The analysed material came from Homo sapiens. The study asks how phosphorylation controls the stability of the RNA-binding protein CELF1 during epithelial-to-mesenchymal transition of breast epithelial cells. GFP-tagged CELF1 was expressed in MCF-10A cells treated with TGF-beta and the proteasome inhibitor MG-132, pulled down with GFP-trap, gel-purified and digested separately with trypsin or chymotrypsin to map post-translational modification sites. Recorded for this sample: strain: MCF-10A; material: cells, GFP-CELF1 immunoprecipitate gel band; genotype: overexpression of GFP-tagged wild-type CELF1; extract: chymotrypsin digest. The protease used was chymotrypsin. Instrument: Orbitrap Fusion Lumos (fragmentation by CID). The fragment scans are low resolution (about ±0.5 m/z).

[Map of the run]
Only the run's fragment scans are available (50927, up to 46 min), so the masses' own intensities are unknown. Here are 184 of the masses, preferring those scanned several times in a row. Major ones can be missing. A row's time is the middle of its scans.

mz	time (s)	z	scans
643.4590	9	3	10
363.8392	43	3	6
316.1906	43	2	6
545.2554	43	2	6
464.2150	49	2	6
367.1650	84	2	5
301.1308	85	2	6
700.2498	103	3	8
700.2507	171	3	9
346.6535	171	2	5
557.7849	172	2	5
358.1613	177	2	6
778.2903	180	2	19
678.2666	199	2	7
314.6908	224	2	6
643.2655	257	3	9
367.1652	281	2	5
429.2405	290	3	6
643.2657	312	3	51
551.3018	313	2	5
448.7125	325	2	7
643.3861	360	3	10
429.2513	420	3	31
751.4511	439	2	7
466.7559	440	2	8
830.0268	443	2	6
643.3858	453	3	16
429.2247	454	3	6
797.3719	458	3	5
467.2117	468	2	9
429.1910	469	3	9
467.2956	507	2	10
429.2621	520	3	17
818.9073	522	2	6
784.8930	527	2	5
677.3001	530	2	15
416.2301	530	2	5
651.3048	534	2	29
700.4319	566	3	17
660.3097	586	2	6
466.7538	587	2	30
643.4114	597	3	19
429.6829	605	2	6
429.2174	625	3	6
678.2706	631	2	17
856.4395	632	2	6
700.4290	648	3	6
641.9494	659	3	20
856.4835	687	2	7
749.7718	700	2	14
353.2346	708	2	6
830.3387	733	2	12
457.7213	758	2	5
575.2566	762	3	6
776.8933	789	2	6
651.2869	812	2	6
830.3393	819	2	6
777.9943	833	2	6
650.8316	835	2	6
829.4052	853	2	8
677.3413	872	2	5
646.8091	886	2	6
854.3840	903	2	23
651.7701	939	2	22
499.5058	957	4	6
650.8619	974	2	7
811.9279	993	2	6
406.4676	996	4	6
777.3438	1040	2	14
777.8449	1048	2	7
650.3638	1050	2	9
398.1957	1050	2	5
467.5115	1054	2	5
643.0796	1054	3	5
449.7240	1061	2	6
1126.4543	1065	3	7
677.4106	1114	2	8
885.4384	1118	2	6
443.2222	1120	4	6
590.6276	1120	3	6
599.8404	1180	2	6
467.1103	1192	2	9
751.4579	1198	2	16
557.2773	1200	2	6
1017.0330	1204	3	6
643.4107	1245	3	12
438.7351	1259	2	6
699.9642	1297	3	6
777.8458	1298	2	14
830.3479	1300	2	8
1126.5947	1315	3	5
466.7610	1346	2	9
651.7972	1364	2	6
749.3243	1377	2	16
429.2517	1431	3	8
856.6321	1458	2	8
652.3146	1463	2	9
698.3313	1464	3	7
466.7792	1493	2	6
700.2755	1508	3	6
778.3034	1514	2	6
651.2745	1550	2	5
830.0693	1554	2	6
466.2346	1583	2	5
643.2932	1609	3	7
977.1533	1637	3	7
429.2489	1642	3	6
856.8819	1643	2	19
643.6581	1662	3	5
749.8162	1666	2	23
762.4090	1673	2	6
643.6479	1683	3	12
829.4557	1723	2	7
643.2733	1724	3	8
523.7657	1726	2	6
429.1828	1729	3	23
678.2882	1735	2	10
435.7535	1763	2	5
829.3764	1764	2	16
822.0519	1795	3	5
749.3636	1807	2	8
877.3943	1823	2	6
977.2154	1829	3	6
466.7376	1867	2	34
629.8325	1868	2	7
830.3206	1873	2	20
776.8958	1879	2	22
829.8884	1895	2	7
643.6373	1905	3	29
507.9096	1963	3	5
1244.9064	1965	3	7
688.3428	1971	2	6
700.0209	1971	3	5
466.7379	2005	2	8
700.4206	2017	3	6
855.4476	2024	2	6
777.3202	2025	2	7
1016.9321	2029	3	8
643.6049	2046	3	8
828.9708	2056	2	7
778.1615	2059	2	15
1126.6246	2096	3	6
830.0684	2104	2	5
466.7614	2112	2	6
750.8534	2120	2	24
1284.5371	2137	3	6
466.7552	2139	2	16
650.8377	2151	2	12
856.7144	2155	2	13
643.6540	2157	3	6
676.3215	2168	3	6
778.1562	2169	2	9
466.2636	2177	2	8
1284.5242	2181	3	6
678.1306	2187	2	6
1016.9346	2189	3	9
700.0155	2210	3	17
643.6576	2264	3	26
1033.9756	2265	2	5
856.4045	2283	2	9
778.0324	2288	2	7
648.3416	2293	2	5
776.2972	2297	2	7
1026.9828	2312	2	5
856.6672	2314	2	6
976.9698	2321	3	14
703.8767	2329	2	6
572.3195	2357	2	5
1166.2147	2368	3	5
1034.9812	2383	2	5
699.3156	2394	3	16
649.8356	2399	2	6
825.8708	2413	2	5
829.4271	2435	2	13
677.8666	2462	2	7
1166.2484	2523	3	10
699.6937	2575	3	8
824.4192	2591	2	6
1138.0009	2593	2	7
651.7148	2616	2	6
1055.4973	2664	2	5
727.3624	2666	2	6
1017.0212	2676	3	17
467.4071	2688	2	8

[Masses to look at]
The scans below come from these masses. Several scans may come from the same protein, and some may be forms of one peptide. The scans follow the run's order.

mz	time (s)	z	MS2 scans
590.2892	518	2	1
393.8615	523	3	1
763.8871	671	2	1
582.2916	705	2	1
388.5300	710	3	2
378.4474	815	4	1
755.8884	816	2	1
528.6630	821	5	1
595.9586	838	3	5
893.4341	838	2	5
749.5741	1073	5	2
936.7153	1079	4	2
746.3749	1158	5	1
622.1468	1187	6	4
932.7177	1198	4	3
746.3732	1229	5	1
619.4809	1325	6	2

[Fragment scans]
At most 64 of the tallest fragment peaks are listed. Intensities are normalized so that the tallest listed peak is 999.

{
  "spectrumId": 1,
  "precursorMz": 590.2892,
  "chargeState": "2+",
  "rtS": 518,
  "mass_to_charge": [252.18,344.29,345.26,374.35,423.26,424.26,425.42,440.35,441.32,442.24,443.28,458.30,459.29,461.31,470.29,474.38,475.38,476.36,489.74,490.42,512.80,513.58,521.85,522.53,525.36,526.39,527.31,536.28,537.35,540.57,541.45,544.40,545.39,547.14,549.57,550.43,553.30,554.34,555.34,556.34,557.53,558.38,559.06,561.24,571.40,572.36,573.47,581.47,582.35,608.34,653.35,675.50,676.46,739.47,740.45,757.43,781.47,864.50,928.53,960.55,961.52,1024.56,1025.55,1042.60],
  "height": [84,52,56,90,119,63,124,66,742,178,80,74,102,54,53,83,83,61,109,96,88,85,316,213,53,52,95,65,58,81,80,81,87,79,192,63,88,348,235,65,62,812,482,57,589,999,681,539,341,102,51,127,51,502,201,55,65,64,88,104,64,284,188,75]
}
Proposed peptides:
1. HNM[Oxidation]KVLPGMH (prob. 99%)
Annotated peaks: 344.29 y3, 441.32 y4, 554.34 y5, 653.35 y6, 781.47 y7, 928.53 y8, 1042.60 y9, 521.85 y9 2+, 252.18 b2, 527.31 b4, 739.47 b6, 1024.56 b9, 423.26 y4-H2O, 536.28 y5-H2O, 608.34 b5-H2O, 581.47 parent-H2O 2+, 442.24 y4 M+1, 740.45 b6 M+1, 1025.55 b9 M+1

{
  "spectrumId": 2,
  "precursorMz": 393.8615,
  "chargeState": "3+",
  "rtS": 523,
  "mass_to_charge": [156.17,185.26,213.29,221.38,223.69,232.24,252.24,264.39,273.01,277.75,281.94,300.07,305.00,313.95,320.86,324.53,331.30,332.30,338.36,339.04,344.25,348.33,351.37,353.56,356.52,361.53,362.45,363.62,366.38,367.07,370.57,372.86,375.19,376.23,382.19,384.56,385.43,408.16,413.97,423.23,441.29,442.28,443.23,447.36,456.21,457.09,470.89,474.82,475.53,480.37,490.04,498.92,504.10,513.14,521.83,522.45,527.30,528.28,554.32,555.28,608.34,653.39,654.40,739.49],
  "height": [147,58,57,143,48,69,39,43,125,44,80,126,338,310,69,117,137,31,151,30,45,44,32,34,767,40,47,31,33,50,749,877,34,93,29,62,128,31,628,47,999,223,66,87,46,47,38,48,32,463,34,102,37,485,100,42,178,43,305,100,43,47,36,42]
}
The same neutral mass as scan 1, in a different charge state and at about the same time. The peaks in common include that scan's b2, b4, b6, y3, y4, y5, y6 and y9 2+.
Proposed peptides:
1. HNM[Oxidation]KVLPGMH (prob. 99%)
Annotated peaks: 156.17 y1, 344.25 y3, 441.29 y4, 221.38 y4 2+, 554.32 y5, 277.75 y5 2+, 653.39 y6, 521.83 y9 2+, 252.24 b2, 527.30 b4, 313.95 b5 2+, 739.49 b6, 370.57 b6 2+, 447.36 b8 2+, 513.14 b9 2+, 442.28 y4 M+1, 528.28 b4 M+1, 555.28 y5 M+1

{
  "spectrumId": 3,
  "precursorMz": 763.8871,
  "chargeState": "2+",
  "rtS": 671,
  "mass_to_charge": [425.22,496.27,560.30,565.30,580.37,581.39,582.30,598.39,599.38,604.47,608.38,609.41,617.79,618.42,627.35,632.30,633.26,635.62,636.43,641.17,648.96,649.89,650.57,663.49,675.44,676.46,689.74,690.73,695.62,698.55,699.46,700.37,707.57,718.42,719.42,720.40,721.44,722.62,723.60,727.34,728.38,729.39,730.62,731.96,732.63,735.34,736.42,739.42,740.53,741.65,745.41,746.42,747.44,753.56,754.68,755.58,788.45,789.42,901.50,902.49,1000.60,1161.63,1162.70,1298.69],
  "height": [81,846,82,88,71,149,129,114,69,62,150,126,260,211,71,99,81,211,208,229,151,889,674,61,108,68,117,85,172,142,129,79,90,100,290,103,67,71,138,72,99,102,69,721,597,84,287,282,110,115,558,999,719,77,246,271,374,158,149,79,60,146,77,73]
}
Relative to scan 1, this peptide measures about 347.20 Da heavier. The peaks in common include scan 1's b6. Shifted by that mass, divided by the ion's charge: that scan's y4 to 788.45 (y7 here), y5 to 901.50 (y8 here), y6 to 1000.60 (y9 here), y9 2+ to 695.62 (y12 2+ here).
Proposed peptides:
1. HNM[Oxidation]KVLPGMHHPI (prob. 99%)
Annotated peaks: 788.45 y7, 901.50 y8, 1000.60 y9, 695.62 y12 2+, 739.42 b6, 1161.63 b10, 1298.69 b11, 649.89 b11 2+, 698.55 b12 2+, 608.38 b5-H2O, 598.39 a5, 740.53 b6 M+1, 789.42 y7 M+1, 902.49 y8 M+1, 1162.70 b10 M+1

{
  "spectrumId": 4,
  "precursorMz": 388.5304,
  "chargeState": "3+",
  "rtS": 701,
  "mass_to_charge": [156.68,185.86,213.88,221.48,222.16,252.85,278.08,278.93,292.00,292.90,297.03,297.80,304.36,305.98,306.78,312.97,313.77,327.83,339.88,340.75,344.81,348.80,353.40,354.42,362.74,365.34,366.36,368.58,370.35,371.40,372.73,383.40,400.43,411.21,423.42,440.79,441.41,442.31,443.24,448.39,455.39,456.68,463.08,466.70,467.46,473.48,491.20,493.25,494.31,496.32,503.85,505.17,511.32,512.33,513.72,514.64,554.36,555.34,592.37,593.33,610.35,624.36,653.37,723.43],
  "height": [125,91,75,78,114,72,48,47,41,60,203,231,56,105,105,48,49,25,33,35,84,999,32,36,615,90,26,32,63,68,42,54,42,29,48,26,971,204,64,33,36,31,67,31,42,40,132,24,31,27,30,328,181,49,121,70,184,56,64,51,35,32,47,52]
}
Compared with scan 2, the neutral mass is about 15.99 Da lighter. Shared peaks include that scan's y4, y5 and y6. Moved by the same mass, divided by the ion's charge: that scan's b4 to 511.32, b5 2+ to 305.98, b6 to 723.43, b9 2+ to 505.17, y9 2+ to 513.72.
Proposed peptides:
1. HNMKVLPGMH (prob. 99%)
Annotated peaks: 441.41 y4, 554.36 y5, 653.37 y6, 513.72 y9 2+, 511.32 b4, 610.35 b5, 305.98 b5 2+, 723.43 b6, 505.17 b9 2+, 365.34 b3-H2O, 366.36 b3-H2O M+1, 442.31 y4 M+1, 512.33 b4 M+1, 555.34 y5 M+1

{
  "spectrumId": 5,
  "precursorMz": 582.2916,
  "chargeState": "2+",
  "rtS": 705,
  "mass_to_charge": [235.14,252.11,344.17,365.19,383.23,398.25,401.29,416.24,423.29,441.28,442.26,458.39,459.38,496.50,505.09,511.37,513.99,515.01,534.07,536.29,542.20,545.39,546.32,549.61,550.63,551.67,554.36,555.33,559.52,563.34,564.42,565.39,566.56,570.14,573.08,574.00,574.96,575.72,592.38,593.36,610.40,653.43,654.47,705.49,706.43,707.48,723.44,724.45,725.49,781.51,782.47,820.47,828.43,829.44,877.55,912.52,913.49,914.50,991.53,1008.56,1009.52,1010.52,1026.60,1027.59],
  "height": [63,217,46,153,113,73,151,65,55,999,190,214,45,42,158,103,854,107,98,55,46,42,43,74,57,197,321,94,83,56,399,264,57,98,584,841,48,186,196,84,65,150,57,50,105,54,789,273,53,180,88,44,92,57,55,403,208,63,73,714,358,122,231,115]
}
The same neutral mass as scan 4, in a different charge state and at about the same time. Shared peaks include that scan's b4, b5, b6, y4, y5, y6 and y9 2+.
Proposed peptides:
1. HNMKVLPGMH (prob. 99%)
Annotated peaks: 344.17 y3, 441.28 y4, 554.36 y5, 653.43 y6, 781.51 y7, 912.52 y8, 1026.60 y9, 513.99 y9 2+, 252.11 b2, 383.23 b3, 511.37 b4, 610.40 b5, 723.44 b6, 820.47 b7, 877.55 b8, 1008.56 b9, 423.29 y4-H2O, 536.29 y5-H2O, 235.14 b2-NH3, 365.19 b3-H2O, 592.38 b5-H2O, 705.49 b6-H2O, 706.43 b6-NH3, 991.53 b9-NH3, 573.08 parent-H2O 2+, 442.26 y4 M+1, 555.33 y5 M+1, 654.47 y6 M+1, 707.48 b6-NH3 M+1, 724.45 b6 M+1, 782.47 y7 M+1, 913.49 y8 M+1, 1009.52 b9 M+1, 1027.59 y9 M+1

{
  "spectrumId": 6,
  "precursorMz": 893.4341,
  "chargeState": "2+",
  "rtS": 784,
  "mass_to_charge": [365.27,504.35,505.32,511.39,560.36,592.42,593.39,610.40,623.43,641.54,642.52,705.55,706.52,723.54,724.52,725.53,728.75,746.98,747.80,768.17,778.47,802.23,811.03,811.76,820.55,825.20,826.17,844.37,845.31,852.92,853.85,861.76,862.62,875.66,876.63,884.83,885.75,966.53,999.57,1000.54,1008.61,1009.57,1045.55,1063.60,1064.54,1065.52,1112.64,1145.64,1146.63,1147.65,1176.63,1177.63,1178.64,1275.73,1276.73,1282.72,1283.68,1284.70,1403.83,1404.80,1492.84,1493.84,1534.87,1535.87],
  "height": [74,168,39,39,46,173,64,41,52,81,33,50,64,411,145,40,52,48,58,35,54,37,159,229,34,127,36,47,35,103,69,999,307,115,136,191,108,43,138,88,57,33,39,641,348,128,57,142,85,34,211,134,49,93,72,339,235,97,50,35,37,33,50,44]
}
Compared with scan 4, this peptide measures about 622.28 Da heavier. The peaks in common include that scan's b4, b5 and b6. Shifted by that mass, divided by the ion's charge: scan 4's y4 to 1063.60 (y9 here), y5 to 1176.63 (y10 here), y6 to 1275.73 (y11 here), y9 2+ to 825.20 (y14 2+ here).
Proposed peptides:
1. HNMKVLPGMHHPIQM[Oxidation] (prob. 99%)
Annotated peaks: 504.35 y4, 641.54 y5, 778.47 y6, 966.53 y8, 1063.60 y9, 1176.63 y10, 1275.73 y11, 1403.83 y12, 1534.87 y13, 768.17 y13 2+, 825.20 y14 2+, 511.39 b4, 610.40 b5, 723.54 b6, 820.55 b7, 1008.61 b9, 1145.64 b10, 1282.72 b11, 1492.84 b13, 746.98 b13 2+, 811.03 b14 2+, 623.43 y5-H2O, 1045.55 y9-H2O, 365.27 b3-H2O, 592.42 b5-H2O, 705.55 b6-H2O, 706.52 b6-NH3, 884.83 parent-H2O 2+, 505.32 y4 M+1, 642.52 y5 M+1, 724.52 b6 M+1, 1009.57 b9 M+1, 1064.54 y9 M+1, 1146.63 b10 M+1, 1177.63 y10 M+1, 1276.73 y11 M+1, 1283.68 b11 M+1, 1404.80 y12 M+1, 1493.84 b13 M+1, 1535.87 y13 M+1

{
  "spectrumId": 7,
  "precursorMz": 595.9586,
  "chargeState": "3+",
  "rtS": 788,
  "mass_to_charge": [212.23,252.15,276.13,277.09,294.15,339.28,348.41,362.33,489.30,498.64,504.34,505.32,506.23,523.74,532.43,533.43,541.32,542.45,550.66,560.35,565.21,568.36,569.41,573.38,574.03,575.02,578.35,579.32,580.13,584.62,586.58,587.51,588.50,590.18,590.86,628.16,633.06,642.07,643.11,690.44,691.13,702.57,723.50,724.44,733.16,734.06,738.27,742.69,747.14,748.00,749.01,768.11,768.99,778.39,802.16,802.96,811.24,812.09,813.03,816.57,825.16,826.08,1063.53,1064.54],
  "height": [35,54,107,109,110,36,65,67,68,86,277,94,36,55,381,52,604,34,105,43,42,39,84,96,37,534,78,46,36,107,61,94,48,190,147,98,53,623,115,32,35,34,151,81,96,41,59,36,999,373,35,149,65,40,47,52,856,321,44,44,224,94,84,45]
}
Same neutral mass as scan 6, at another charge and at about the same time. The peaks in common include scan 6's b6, b13 2+, b14 2+, y4, y6, y9, y13 2+ and y14 2+.
Proposed peptides:
1. HNMKVLPGMHHPIQM[Oxidation] (prob. 99%)
Annotated peaks: 294.15 y2, 504.34 y4, 778.39 y6, 1063.53 y9, 532.43 y9 2+, 702.57 y12 2+, 768.11 y13 2+, 825.16 y14 2+, 550.66 y14 3+, 252.15 b2, 723.50 b6, 362.33 b6 2+, 573.38 b10 2+, 642.07 b11 2+, 690.44 b12 2+, 747.14 b13 2+, 498.64 b13 3+, 811.24 b14 2+, 541.32 b14 3+, 276.13 y2-H2O, 277.09 y2-NH3, 590.18 parent-H2O 3+, 505.32 y4 M+1, 724.44 b6 M+1, 1064.54 y9 M+1

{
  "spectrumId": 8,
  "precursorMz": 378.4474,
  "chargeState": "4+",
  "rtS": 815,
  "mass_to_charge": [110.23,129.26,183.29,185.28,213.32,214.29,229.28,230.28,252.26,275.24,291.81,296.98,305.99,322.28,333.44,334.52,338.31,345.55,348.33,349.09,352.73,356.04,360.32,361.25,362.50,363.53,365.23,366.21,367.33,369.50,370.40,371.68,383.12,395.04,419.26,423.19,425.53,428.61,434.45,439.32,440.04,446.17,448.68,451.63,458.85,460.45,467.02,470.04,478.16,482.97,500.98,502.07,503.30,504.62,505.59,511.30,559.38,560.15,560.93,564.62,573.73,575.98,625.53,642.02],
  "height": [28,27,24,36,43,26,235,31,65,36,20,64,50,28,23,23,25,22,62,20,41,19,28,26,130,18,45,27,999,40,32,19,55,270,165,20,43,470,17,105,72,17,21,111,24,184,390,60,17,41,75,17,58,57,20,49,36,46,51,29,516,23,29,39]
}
Compared with scan 6, the neutral mass is about 275.09 Da lighter. Recurring here: that scan's b4. Shifted by that mass: that scan's y4 to 229.28 (y2 here), y6 to 503.30 (y4 here).
Proposed peptides:
1. HNMKVLPGMHHPI (prob. 99%)
Annotated peaks: 229.28 y2, 503.30 y4, 395.04 y7 2+, 451.63 y8 2+, 383.12 b3, 511.30 b4, 362.50 b6 2+, 439.32 b8 2+, 573.73 b10 2+, 428.61 b11 3+

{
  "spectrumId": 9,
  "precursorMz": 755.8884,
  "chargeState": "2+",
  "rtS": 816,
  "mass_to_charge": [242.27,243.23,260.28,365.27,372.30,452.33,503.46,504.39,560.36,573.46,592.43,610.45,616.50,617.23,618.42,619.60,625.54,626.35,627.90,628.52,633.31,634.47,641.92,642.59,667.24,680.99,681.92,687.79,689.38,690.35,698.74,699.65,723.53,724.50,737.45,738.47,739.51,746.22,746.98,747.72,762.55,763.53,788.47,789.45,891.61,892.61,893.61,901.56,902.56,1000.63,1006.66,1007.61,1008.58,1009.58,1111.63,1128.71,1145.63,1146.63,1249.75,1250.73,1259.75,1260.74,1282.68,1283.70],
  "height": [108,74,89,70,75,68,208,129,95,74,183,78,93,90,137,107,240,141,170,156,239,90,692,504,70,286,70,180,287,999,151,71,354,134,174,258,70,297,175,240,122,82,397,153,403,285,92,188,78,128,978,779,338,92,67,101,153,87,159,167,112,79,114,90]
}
Relative to scan 3, the neutral mass is about 16.00 Da lighter. Recurring here: that scan's y7, y8 and y9. Moved by the same mass, divided by the ion's charge: scan 3's b6 to 723.53, b10 to 1145.63, b11 to 1282.68, b11 2+ to 641.92, b12 2+ to 690.35.
Proposed peptides:
1. HNMKVLPGMHHPI (prob. 99%)
Annotated peaks: 503.46 y4, 788.47 y7, 901.56 y8, 1000.63 y9, 1128.71 y10, 1259.75 y11, 610.45 b5, 723.53 b6, 1145.63 b10, 573.46 b10 2+, 1282.68 b11, 641.92 b11 2+, 690.35 b12 2+, 1111.63 y10-NH3, 365.27 b3-H2O, 592.43 b5-H2O, 724.50 b6 M+1, 789.45 y7 M+1, 902.56 y8 M+1, 1146.63 b10 M+1, 1260.74 y11 M+1, 1283.70 b11 M+1

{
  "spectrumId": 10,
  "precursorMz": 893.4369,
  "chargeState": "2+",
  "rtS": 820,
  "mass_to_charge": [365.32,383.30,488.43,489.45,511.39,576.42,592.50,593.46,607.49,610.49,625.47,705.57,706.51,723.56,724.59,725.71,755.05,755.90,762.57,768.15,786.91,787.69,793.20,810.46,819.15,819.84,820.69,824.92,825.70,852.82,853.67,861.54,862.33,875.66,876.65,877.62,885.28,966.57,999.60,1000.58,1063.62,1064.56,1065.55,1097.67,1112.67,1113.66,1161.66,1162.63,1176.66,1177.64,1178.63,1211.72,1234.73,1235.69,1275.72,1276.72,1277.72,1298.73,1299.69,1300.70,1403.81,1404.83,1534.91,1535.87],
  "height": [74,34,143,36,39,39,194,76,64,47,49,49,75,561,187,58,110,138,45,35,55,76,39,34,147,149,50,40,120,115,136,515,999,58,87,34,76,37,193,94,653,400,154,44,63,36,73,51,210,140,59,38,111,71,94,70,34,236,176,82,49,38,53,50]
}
The same neutral mass as scan 7, in a different charge state. A modification may sit on another residue here, which would move the fragments between the two sites. Shared peaks include scan 7's b6, y9, y13 2+ and y14 2+.
Proposed peptides:
1. HNMKVLPGM[Oxidation]HHPIQM (prob. 99%)
Annotated peaks: 488.43 y4, 625.47 y5, 762.57 y6, 966.57 y8, 1063.62 y9, 1176.66 y10, 1275.72 y11, 1403.81 y12, 1534.91 y13, 768.15 y13 2+, 824.92 y14 2+, 383.30 b3, 511.39 b4, 610.49 b5, 723.56 b6, 877.62 b8, 1161.66 b10, 1298.73 b11, 755.05 b13 2+, 819.15 b14 2+, 607.49 y5-H2O, 365.32 b3-H2O, 592.50 b5-H2O, 705.57 b6-H2O, 706.51 b6-NH3, 489.45 y4 M+1, 724.59 b6 M+1, 1064.56 y9 M+1, 1162.63 b10 M+1, 1177.64 y10 M+1, 1276.72 y11 M+1, 1299.69 b11 M+1, 1404.83 y12 M+1, 1535.87 y13 M+1

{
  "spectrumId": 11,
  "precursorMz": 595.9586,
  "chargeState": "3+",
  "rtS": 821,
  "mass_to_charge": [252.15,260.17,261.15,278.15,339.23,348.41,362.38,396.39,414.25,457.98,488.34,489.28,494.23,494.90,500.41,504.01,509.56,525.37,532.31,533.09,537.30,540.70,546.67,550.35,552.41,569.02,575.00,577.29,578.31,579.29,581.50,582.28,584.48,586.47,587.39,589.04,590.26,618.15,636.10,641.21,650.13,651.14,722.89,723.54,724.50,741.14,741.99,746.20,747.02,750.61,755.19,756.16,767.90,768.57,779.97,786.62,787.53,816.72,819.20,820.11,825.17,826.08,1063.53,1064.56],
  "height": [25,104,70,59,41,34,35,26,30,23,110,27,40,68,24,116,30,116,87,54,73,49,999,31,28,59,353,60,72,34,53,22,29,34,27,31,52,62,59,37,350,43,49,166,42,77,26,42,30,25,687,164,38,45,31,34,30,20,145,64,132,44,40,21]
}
Same precursor as scan 7. A modification may sit on another residue here, which would move the fragments between the two sites. Recurring here: scan 7's b2, b6, y9, y9 2+, y13 2+ and y14 2+.
Proposed peptides:
1. HNMKVLPGM[Oxidation]HHPIQM (prob. 98%)
Annotated peaks: 278.15 y2, 488.34 y4, 1063.53 y9, 532.31 y9 2+, 589.04 y10 2+, 767.90 y13 2+, 825.17 y14 2+, 252.15 b2, 723.54 b6, 581.50 b10 2+, 650.13 b11 2+, 755.19 b13 2+, 819.20 b14 2+, 546.67 b14 3+, 260.17 y2-H2O, 504.01 b9-H2O 2+ or b13 3+, 489.28 y4 M+1, 724.50 b6 M+1, 1064.56 y9 M+1

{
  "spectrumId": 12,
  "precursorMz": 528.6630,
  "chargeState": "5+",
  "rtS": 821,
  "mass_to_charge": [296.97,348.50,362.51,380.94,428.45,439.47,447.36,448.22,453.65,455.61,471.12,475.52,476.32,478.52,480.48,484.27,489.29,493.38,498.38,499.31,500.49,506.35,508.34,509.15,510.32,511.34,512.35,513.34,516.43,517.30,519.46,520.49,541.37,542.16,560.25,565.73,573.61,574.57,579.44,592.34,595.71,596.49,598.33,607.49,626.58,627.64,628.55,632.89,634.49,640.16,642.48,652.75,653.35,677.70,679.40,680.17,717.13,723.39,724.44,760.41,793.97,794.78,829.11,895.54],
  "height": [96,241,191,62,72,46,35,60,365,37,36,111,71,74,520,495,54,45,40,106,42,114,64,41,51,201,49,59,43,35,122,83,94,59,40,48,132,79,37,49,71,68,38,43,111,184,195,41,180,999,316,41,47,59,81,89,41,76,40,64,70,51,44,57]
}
Against scan 8, this peptide measures about 1128.52 Da heavier. The peaks in common include that scan's b4, b6 2+ and b10 2+.
Proposed peptides:
1. HNMKVLPGMHHPIQMKPADSEKN (prob. 99%)
Annotated peaks: 760.41 y7, 679.40 y12 2+, 453.65 y12 3+, 499.31 y13 3+, 511.34 b4, 723.39 b6, 362.51 b6 2+, 573.61 b10 2+, 627.64 b16 3+, 512.35 b4 M+1, 724.44 b6 M+1

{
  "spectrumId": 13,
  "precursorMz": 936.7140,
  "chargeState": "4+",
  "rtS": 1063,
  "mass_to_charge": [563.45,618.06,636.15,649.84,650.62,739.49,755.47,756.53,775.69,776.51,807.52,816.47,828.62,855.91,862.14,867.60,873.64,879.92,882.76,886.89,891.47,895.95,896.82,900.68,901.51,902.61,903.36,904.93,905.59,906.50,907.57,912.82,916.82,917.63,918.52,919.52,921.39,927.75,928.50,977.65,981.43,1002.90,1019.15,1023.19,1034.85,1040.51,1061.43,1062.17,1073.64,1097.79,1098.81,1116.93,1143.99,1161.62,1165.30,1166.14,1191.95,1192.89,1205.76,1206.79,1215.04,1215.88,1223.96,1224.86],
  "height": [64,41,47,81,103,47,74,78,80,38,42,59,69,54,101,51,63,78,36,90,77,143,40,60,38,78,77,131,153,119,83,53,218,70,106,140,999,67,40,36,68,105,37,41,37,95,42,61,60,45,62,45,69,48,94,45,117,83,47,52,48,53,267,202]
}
Against scan 3, the neutral mass is about 2217.07 Da heavier. Shared peaks include that scan's b6, b10 and b11 2+.
Proposed peptides:
1. HNM[Oxidation]KVLPGMHHPIQM[Oxidation]KPADSEKNNAVEDRKLF (prob. 80%)
2. HNMKVLPGM[Oxidation]HHPIQM[Oxidation]KPADSEKNNAVEDRKLF (prob. 15%)
Annotated peaks for the first candidate: 563.45 y4, 807.52 y6, 977.65 y8, 1205.76 y10, 775.69 y13 2+, 916.82 y16 2+, 1223.96 y21 2+, 862.14 y22 3+, 1165.30 y30 3+, 739.49 b6, 1161.62 b10, 649.84 b11 2+, 1040.51 b18 2+ or y27 3+

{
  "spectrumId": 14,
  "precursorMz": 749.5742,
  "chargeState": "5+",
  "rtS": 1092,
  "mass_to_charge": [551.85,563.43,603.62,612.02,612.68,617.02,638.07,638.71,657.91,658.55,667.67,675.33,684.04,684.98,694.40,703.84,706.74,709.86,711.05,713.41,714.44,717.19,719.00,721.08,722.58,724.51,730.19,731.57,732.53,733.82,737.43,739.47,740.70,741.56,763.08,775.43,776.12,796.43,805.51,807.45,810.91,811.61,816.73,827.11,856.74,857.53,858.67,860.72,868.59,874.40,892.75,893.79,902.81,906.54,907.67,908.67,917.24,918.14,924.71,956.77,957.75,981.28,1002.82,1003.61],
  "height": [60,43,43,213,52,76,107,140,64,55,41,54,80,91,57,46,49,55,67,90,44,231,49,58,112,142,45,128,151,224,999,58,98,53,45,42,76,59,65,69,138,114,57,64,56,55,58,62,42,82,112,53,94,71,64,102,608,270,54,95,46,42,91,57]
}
Proposed peptides:
1. HNM[Oxidation]KVLPGM[Oxidation]HHPIQMKPADSEKNNAVEDRKLF (prob. 75%)
2. HNM[Oxidation]KVLPGMHHPIQM[Oxidation]KPADSEKNNAVEDRKLF (prob. 15%)
Annotated peaks for the first candidate: 563.43 y4, 807.45 y6, 906.54 y7, 917.24 y16 2+, 810.91 y21 3+, 1002.82 y26 3+, 739.47 b6, 892.75 b15 2+, 956.77 b16 2+

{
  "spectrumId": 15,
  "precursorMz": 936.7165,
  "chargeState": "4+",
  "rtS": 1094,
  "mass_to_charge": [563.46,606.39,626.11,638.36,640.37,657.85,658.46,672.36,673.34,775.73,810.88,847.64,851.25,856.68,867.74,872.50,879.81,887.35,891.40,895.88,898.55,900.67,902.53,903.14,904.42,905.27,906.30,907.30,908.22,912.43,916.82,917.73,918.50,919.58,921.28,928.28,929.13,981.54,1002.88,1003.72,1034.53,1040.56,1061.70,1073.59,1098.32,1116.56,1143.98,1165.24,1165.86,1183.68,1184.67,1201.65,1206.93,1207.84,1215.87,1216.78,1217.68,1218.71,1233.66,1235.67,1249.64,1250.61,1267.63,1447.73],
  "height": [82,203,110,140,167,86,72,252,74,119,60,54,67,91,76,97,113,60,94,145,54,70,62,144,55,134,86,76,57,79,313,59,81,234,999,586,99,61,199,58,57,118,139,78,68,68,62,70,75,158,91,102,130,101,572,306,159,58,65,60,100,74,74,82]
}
Proposed peptides:
1. HNM[Oxidation]KVLPGM[Oxidation]HHPIQMKPADSEKNNAVEDRKLF (prob. 65%)
2. HNM[Oxidation]KVLPGMHHPIQM[Oxidation]KPADSEKNNAVEDRKLF (prob. 10%)
3. HNMKVLPGM[Oxidation]HHPIQM[Oxidation]KPADSEKNNAVEDRKLF (prob. 5%)
4. other (prob. 20%)
Annotated peaks for the first candidate: 563.46 y4, 775.73 y13 2+, 916.82 y16 2+, 1215.87 y21 2+, 856.68 y22 3+, 1002.88 y26 3+, 657.85 b11 2+, 638.36 b16 3+, 1098.32 b19 2+, 1040.56 b9 or b18 2+

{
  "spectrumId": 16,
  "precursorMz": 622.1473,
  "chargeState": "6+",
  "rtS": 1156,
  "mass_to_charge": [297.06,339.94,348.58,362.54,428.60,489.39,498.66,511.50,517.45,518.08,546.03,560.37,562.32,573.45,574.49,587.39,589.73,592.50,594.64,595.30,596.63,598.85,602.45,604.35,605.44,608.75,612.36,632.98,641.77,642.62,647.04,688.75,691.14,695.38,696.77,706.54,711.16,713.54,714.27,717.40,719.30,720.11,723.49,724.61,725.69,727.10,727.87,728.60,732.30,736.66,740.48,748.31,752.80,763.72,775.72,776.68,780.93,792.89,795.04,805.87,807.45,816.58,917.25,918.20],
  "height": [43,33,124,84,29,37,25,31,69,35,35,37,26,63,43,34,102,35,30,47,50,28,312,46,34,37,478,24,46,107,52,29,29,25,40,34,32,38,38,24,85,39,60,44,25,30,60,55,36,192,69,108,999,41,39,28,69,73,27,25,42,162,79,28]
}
Against scan 12, this peptide measures about 1088.56 Da heavier. Shared peaks include that scan's b6 and b6 2+. Moved by the same mass, divided by the ion's charge: scan 12's y12 3+ to 816.58 (y21 3+ here).
Proposed peptides:
1. HNMKVLPGMHHPIQM[Oxidation]KPADSEKNNAVEDRKLF (prob. 80%)
2. HNMKVLPGM[Oxidation]HHPIQMKPADSEKNNAVEDRKLF (prob. 10%)
Annotated peaks for the first candidate: 807.45 y6, 816.58 y21 3+, 723.49 b6, 362.54 b6 2+

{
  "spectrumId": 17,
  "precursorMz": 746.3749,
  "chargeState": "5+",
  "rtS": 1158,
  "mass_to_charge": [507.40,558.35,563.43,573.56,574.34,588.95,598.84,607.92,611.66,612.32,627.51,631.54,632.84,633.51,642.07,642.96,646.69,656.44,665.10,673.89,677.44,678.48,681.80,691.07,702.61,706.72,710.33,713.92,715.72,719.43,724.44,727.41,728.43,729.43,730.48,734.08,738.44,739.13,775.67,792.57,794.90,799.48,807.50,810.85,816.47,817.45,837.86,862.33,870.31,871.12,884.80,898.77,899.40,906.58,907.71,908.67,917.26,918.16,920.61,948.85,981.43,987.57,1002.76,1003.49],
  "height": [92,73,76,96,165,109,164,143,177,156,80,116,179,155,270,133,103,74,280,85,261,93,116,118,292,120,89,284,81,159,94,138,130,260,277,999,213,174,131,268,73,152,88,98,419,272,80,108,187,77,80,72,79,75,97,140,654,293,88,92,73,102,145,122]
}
Proposed peptides:
1. HNMKVLPGMHHPIQM[Oxidation]KPADSEKNNAVEDRKLF (prob. 65%)
2. HNM[Oxidation]KVLPGMHHPIQMKPADSEKNNAVEDRKLF (prob. 15%)
3. HNMKVLPGM[Oxidation]HHPIQMKPADSEKNNAVEDRKLF (prob. 10%)
Annotated peaks for the first candidate: 563.43 y4, 807.50 y6, 906.58 y7, 917.26 y16 2+, 981.43 y17 2+, 816.47 y21 3+

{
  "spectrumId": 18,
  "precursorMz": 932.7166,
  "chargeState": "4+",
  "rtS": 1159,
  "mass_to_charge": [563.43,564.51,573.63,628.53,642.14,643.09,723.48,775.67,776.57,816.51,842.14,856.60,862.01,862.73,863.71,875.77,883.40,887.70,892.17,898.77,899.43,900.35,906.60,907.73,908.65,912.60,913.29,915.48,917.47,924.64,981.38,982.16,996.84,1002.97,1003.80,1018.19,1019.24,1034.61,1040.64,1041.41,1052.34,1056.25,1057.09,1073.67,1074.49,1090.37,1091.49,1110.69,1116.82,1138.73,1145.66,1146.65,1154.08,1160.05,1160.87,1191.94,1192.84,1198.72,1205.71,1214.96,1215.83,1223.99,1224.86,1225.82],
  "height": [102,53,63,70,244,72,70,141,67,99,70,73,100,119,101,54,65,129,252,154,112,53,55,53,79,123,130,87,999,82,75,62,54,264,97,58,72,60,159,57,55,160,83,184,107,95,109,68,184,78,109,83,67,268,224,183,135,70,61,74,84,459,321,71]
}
Against scan 12, the neutral mass is about 1088.56 Da heavier. Recurring here: scan 12's b6. Shifted by that mass, divided by the ion's charge: scan 12's y12 2+ to 1223.99 (y21 2+ here), y13 3+ to 862.01 (y22 3+ here).
Proposed peptides:
1. HNMKVLPGMHHPIQM[Oxidation]KPADSEKNNAVEDRKLF (prob. 75%)
2. HNMKVLPGM[Oxidation]HHPIQMKPADSEKNNAVEDRKLF (prob. 10%)
3. other (prob. 15%)
Annotated peaks for the first candidate: 563.43 y4, 906.60 y7, 1091.49 y9, 1205.71 y10, 775.67 y13 2+, 1223.99 y21 2+, 862.01 y22 3+, 723.48 b6, 1145.66 b10, 642.14 b11 2+, 1090.37 b19 2+, 1073.67 y9-H2O or y28 3+, 1146.65 b10 M+1

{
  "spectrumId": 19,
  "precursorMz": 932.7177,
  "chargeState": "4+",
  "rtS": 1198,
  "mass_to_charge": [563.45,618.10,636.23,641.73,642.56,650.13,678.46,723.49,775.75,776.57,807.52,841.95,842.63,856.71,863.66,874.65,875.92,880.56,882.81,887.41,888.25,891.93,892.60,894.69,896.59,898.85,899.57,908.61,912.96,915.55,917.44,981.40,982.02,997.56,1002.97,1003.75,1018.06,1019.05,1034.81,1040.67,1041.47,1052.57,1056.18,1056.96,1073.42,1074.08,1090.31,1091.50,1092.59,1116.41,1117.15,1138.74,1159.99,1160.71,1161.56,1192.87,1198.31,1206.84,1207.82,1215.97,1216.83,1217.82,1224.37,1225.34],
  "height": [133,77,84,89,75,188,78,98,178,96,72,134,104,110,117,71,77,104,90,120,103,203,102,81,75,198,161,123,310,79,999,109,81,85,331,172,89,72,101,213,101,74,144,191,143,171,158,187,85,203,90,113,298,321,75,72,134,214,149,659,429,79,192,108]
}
Proposed peptides:
1. HNMKVLPGM[Oxidation]HHPIQMKPADSEKNNAVEDRKLF (prob. 50%)
2. HNM[Oxidation]KVLPGMHHPIQMKPADSEKNNAVEDRKLF (prob. 20%)
3. HNMKVLPGMHHPIQM[Oxidation]KPADSEKNNAVEDRKLF (prob. 15%)
4. other (prob. 15%)
Annotated peaks for the first candidate: 563.45 y4, 678.46 y5, 807.52 y6, 1091.50 y9, 917.44 y16 2+, 981.40 y17 2+, 1215.97 y21 2+, 1002.97 y26 3+, 723.49 b6, 1090.31 b19 2+, 1198.31 b21 2+, 1092.59 y9 M+1

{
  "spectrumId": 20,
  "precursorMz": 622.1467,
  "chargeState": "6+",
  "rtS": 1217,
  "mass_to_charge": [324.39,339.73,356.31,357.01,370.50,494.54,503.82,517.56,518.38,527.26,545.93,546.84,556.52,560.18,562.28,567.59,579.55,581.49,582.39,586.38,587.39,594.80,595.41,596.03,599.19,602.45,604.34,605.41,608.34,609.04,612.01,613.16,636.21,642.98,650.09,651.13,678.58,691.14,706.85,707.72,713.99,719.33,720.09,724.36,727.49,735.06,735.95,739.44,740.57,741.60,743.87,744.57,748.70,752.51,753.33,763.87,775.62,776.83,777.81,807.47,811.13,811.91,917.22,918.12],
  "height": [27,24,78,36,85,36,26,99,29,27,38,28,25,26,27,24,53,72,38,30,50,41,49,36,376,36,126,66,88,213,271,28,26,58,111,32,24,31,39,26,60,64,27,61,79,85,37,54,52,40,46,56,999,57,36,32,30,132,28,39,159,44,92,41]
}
Relative to scan 2, this peptide measures about 2548.27 Da heavier. Recurring here: scan 2's b4, b6 and b6 2+.
Proposed peptides:
1. HNM[Oxidation]KVLPGMHHPIQMKPADSEKNNAVEDRKLF (prob. 85%)
2. other (prob. 15%)
Annotated peaks: 807.47 y6, 917.22 y16 2+, 612.01 y16 3+, 811.13 y21 3+, 527.26 b4, 739.44 b6, 370.50 b6 2+, 650.09 b11 2+, 608.34 b5-H2O

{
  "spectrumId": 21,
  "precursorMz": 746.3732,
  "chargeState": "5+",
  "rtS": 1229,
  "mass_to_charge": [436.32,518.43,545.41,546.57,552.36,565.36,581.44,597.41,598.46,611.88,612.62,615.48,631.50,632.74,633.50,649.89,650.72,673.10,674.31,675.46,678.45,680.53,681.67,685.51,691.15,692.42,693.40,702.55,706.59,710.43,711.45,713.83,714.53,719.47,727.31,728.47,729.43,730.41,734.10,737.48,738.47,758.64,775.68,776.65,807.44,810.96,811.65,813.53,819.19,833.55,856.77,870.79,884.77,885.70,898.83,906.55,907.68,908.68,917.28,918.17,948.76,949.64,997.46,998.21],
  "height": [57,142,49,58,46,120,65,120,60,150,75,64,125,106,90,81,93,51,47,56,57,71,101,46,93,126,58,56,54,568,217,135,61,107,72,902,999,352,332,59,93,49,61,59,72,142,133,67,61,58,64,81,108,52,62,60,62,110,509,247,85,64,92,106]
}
Proposed peptides:
1. HNMKVLPGMHHPIQM[Oxidation]KPADSEKNNAVEDRKLF (prob. 30%)
2. HNMKVLPGM[Oxidation]HHPIQMKPADSEKNNAVEDRKLF (prob. 30%)
3. HNM[Oxidation]KVLPGMHHPIQMKPADSEKNNAVEDRKLF (prob. 25%)
Annotated peaks for the first candidate: 678.45 y5, 807.44 y6, 906.55 y7, 917.28 y16 2+, 611.88 y16 3+, 810.96 b14 2+, 884.77 b15 2+, 948.76 b16 2+, 997.46 b17 2+

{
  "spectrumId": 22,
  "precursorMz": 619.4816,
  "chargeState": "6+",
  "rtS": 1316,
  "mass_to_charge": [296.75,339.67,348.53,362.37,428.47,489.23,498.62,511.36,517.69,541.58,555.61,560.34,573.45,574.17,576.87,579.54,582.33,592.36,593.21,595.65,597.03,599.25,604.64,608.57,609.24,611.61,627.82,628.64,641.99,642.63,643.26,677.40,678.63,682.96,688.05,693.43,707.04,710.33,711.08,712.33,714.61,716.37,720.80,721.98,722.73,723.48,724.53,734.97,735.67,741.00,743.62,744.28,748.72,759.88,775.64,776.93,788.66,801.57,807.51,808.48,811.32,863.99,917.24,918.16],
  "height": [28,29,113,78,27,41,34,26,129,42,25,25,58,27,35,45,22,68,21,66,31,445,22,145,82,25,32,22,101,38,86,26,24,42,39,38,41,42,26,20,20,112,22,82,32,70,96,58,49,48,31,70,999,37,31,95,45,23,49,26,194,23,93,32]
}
Compared with scan 20, the neutral mass is about 15.99 Da lighter. The peaks in common include scan 20's y6 and y16 2+. Moved by the same mass, divided by the ion's charge: that scan's b4 to 511.36, b6 to 723.48, b11 2+ to 641.99.
Proposed peptides:
1. HNMKVLPGMHHPIQMKPADSEKNNAVEDRKLF (prob. 90%)
Annotated peaks: 807.51 y6, 917.24 y16 2+, 511.36 b4, 723.48 b6, 641.99 b11 2+, 721.98 b19 3+, 808.48 y6 M+1

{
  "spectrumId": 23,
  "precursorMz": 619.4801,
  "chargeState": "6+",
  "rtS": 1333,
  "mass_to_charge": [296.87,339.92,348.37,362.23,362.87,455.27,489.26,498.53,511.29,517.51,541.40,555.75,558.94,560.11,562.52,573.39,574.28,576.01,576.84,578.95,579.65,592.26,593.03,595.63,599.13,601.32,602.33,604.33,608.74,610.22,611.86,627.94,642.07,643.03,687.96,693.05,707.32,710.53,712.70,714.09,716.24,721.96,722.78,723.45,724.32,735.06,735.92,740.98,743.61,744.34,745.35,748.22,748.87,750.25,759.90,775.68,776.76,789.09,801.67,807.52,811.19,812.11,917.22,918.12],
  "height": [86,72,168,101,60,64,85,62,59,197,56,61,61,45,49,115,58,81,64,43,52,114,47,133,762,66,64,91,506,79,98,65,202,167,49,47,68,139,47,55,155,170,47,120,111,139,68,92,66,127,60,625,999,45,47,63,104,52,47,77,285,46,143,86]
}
Same precursor as scan 22 and at about the same time. Shared peaks include scan 22's b4, b6, b11 2+, b19 3+, y6 and y16 2+.
Proposed peptides:
1. HNMKVLPGMHHPIQMKPADSEKNNAVEDRKLF (prob. 90%)
Annotated peaks: 807.52 y6, 489.26 y8 2+, 917.22 y16 2+, 611.86 y16 3+, 740.98 y19 3+, 511.29 b4, 610.22 b5, 723.45 b6, 362.23 b6 2+, 573.39 b10 2+, 642.07 b11 2+, 721.96 b19 3+, 592.26 b5-H2O, 811.19 b14 2+ or y21 3+

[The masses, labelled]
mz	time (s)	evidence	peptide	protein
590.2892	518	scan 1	HNM[Oxidation]KVLPGMH	CELF1
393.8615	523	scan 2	HNM[Oxidation]KVLPGMH	CELF1
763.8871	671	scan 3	HNM[Oxidation]KVLPGMHHPI	CELF1
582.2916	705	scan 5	HNMKVLPGMH	CELF1
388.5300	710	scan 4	HNMKVLPGMH	CELF1
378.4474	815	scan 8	HNMKVLPGMHHPI	CELF1
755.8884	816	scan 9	HNMKVLPGMHHPI	CELF1
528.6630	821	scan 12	HNMKVLPGMHHPIQMKPADSEKN	CELF1
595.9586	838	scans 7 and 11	HNMKVLPGMHHPIQM[Oxidation]	CELF1
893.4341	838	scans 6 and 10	HNMKVLPGMHHPIQM[Oxidation]	CELF1
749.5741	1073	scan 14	HNM[Oxidation]KVLPGM[Oxidation]HHPIQMKPADSEKNNAVEDRKLF (site uncertain)	CELF1
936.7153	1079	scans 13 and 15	HNM[Oxidation]KVLPGMHHPIQM[Oxidation]KPADSEKNNAVEDRKLF (site uncertain)	CELF1
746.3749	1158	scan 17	HNMKVLPGMHHPIQM[Oxidation]KPADSEKNNAVEDRKLF (site uncertain)	CELF1
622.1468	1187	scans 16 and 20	HNM[Oxidation]KVLPGMHHPIQMKPADSEKNNAVEDRKLF	CELF1
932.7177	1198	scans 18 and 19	HNMKVLPGMHHPIQM[Oxidation]KPADSEKNNAVEDRKLF (site uncertain)	CELF1
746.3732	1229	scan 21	HNMKVLPGMHHPIQM[Oxidation]KPADSEKNNAVEDRKLF (site uncertain)	CELF1
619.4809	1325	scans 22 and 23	HNMKVLPGMHHPIQMKPADSEKNNAVEDRKLF	CELF1

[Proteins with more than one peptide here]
- Scans 1, 2, 3, 4, 5, 6, 7, 8, 9, 10, 11, 12, 13, 14, 16, 17, 18, 19, 20, 21, 22 and 23: 5 peptides of CUGBP Elav-like family member 1 (CELF1, Q92879). These scans cover residues 80-111 of its 486 residues. Scan 15 may belong here too.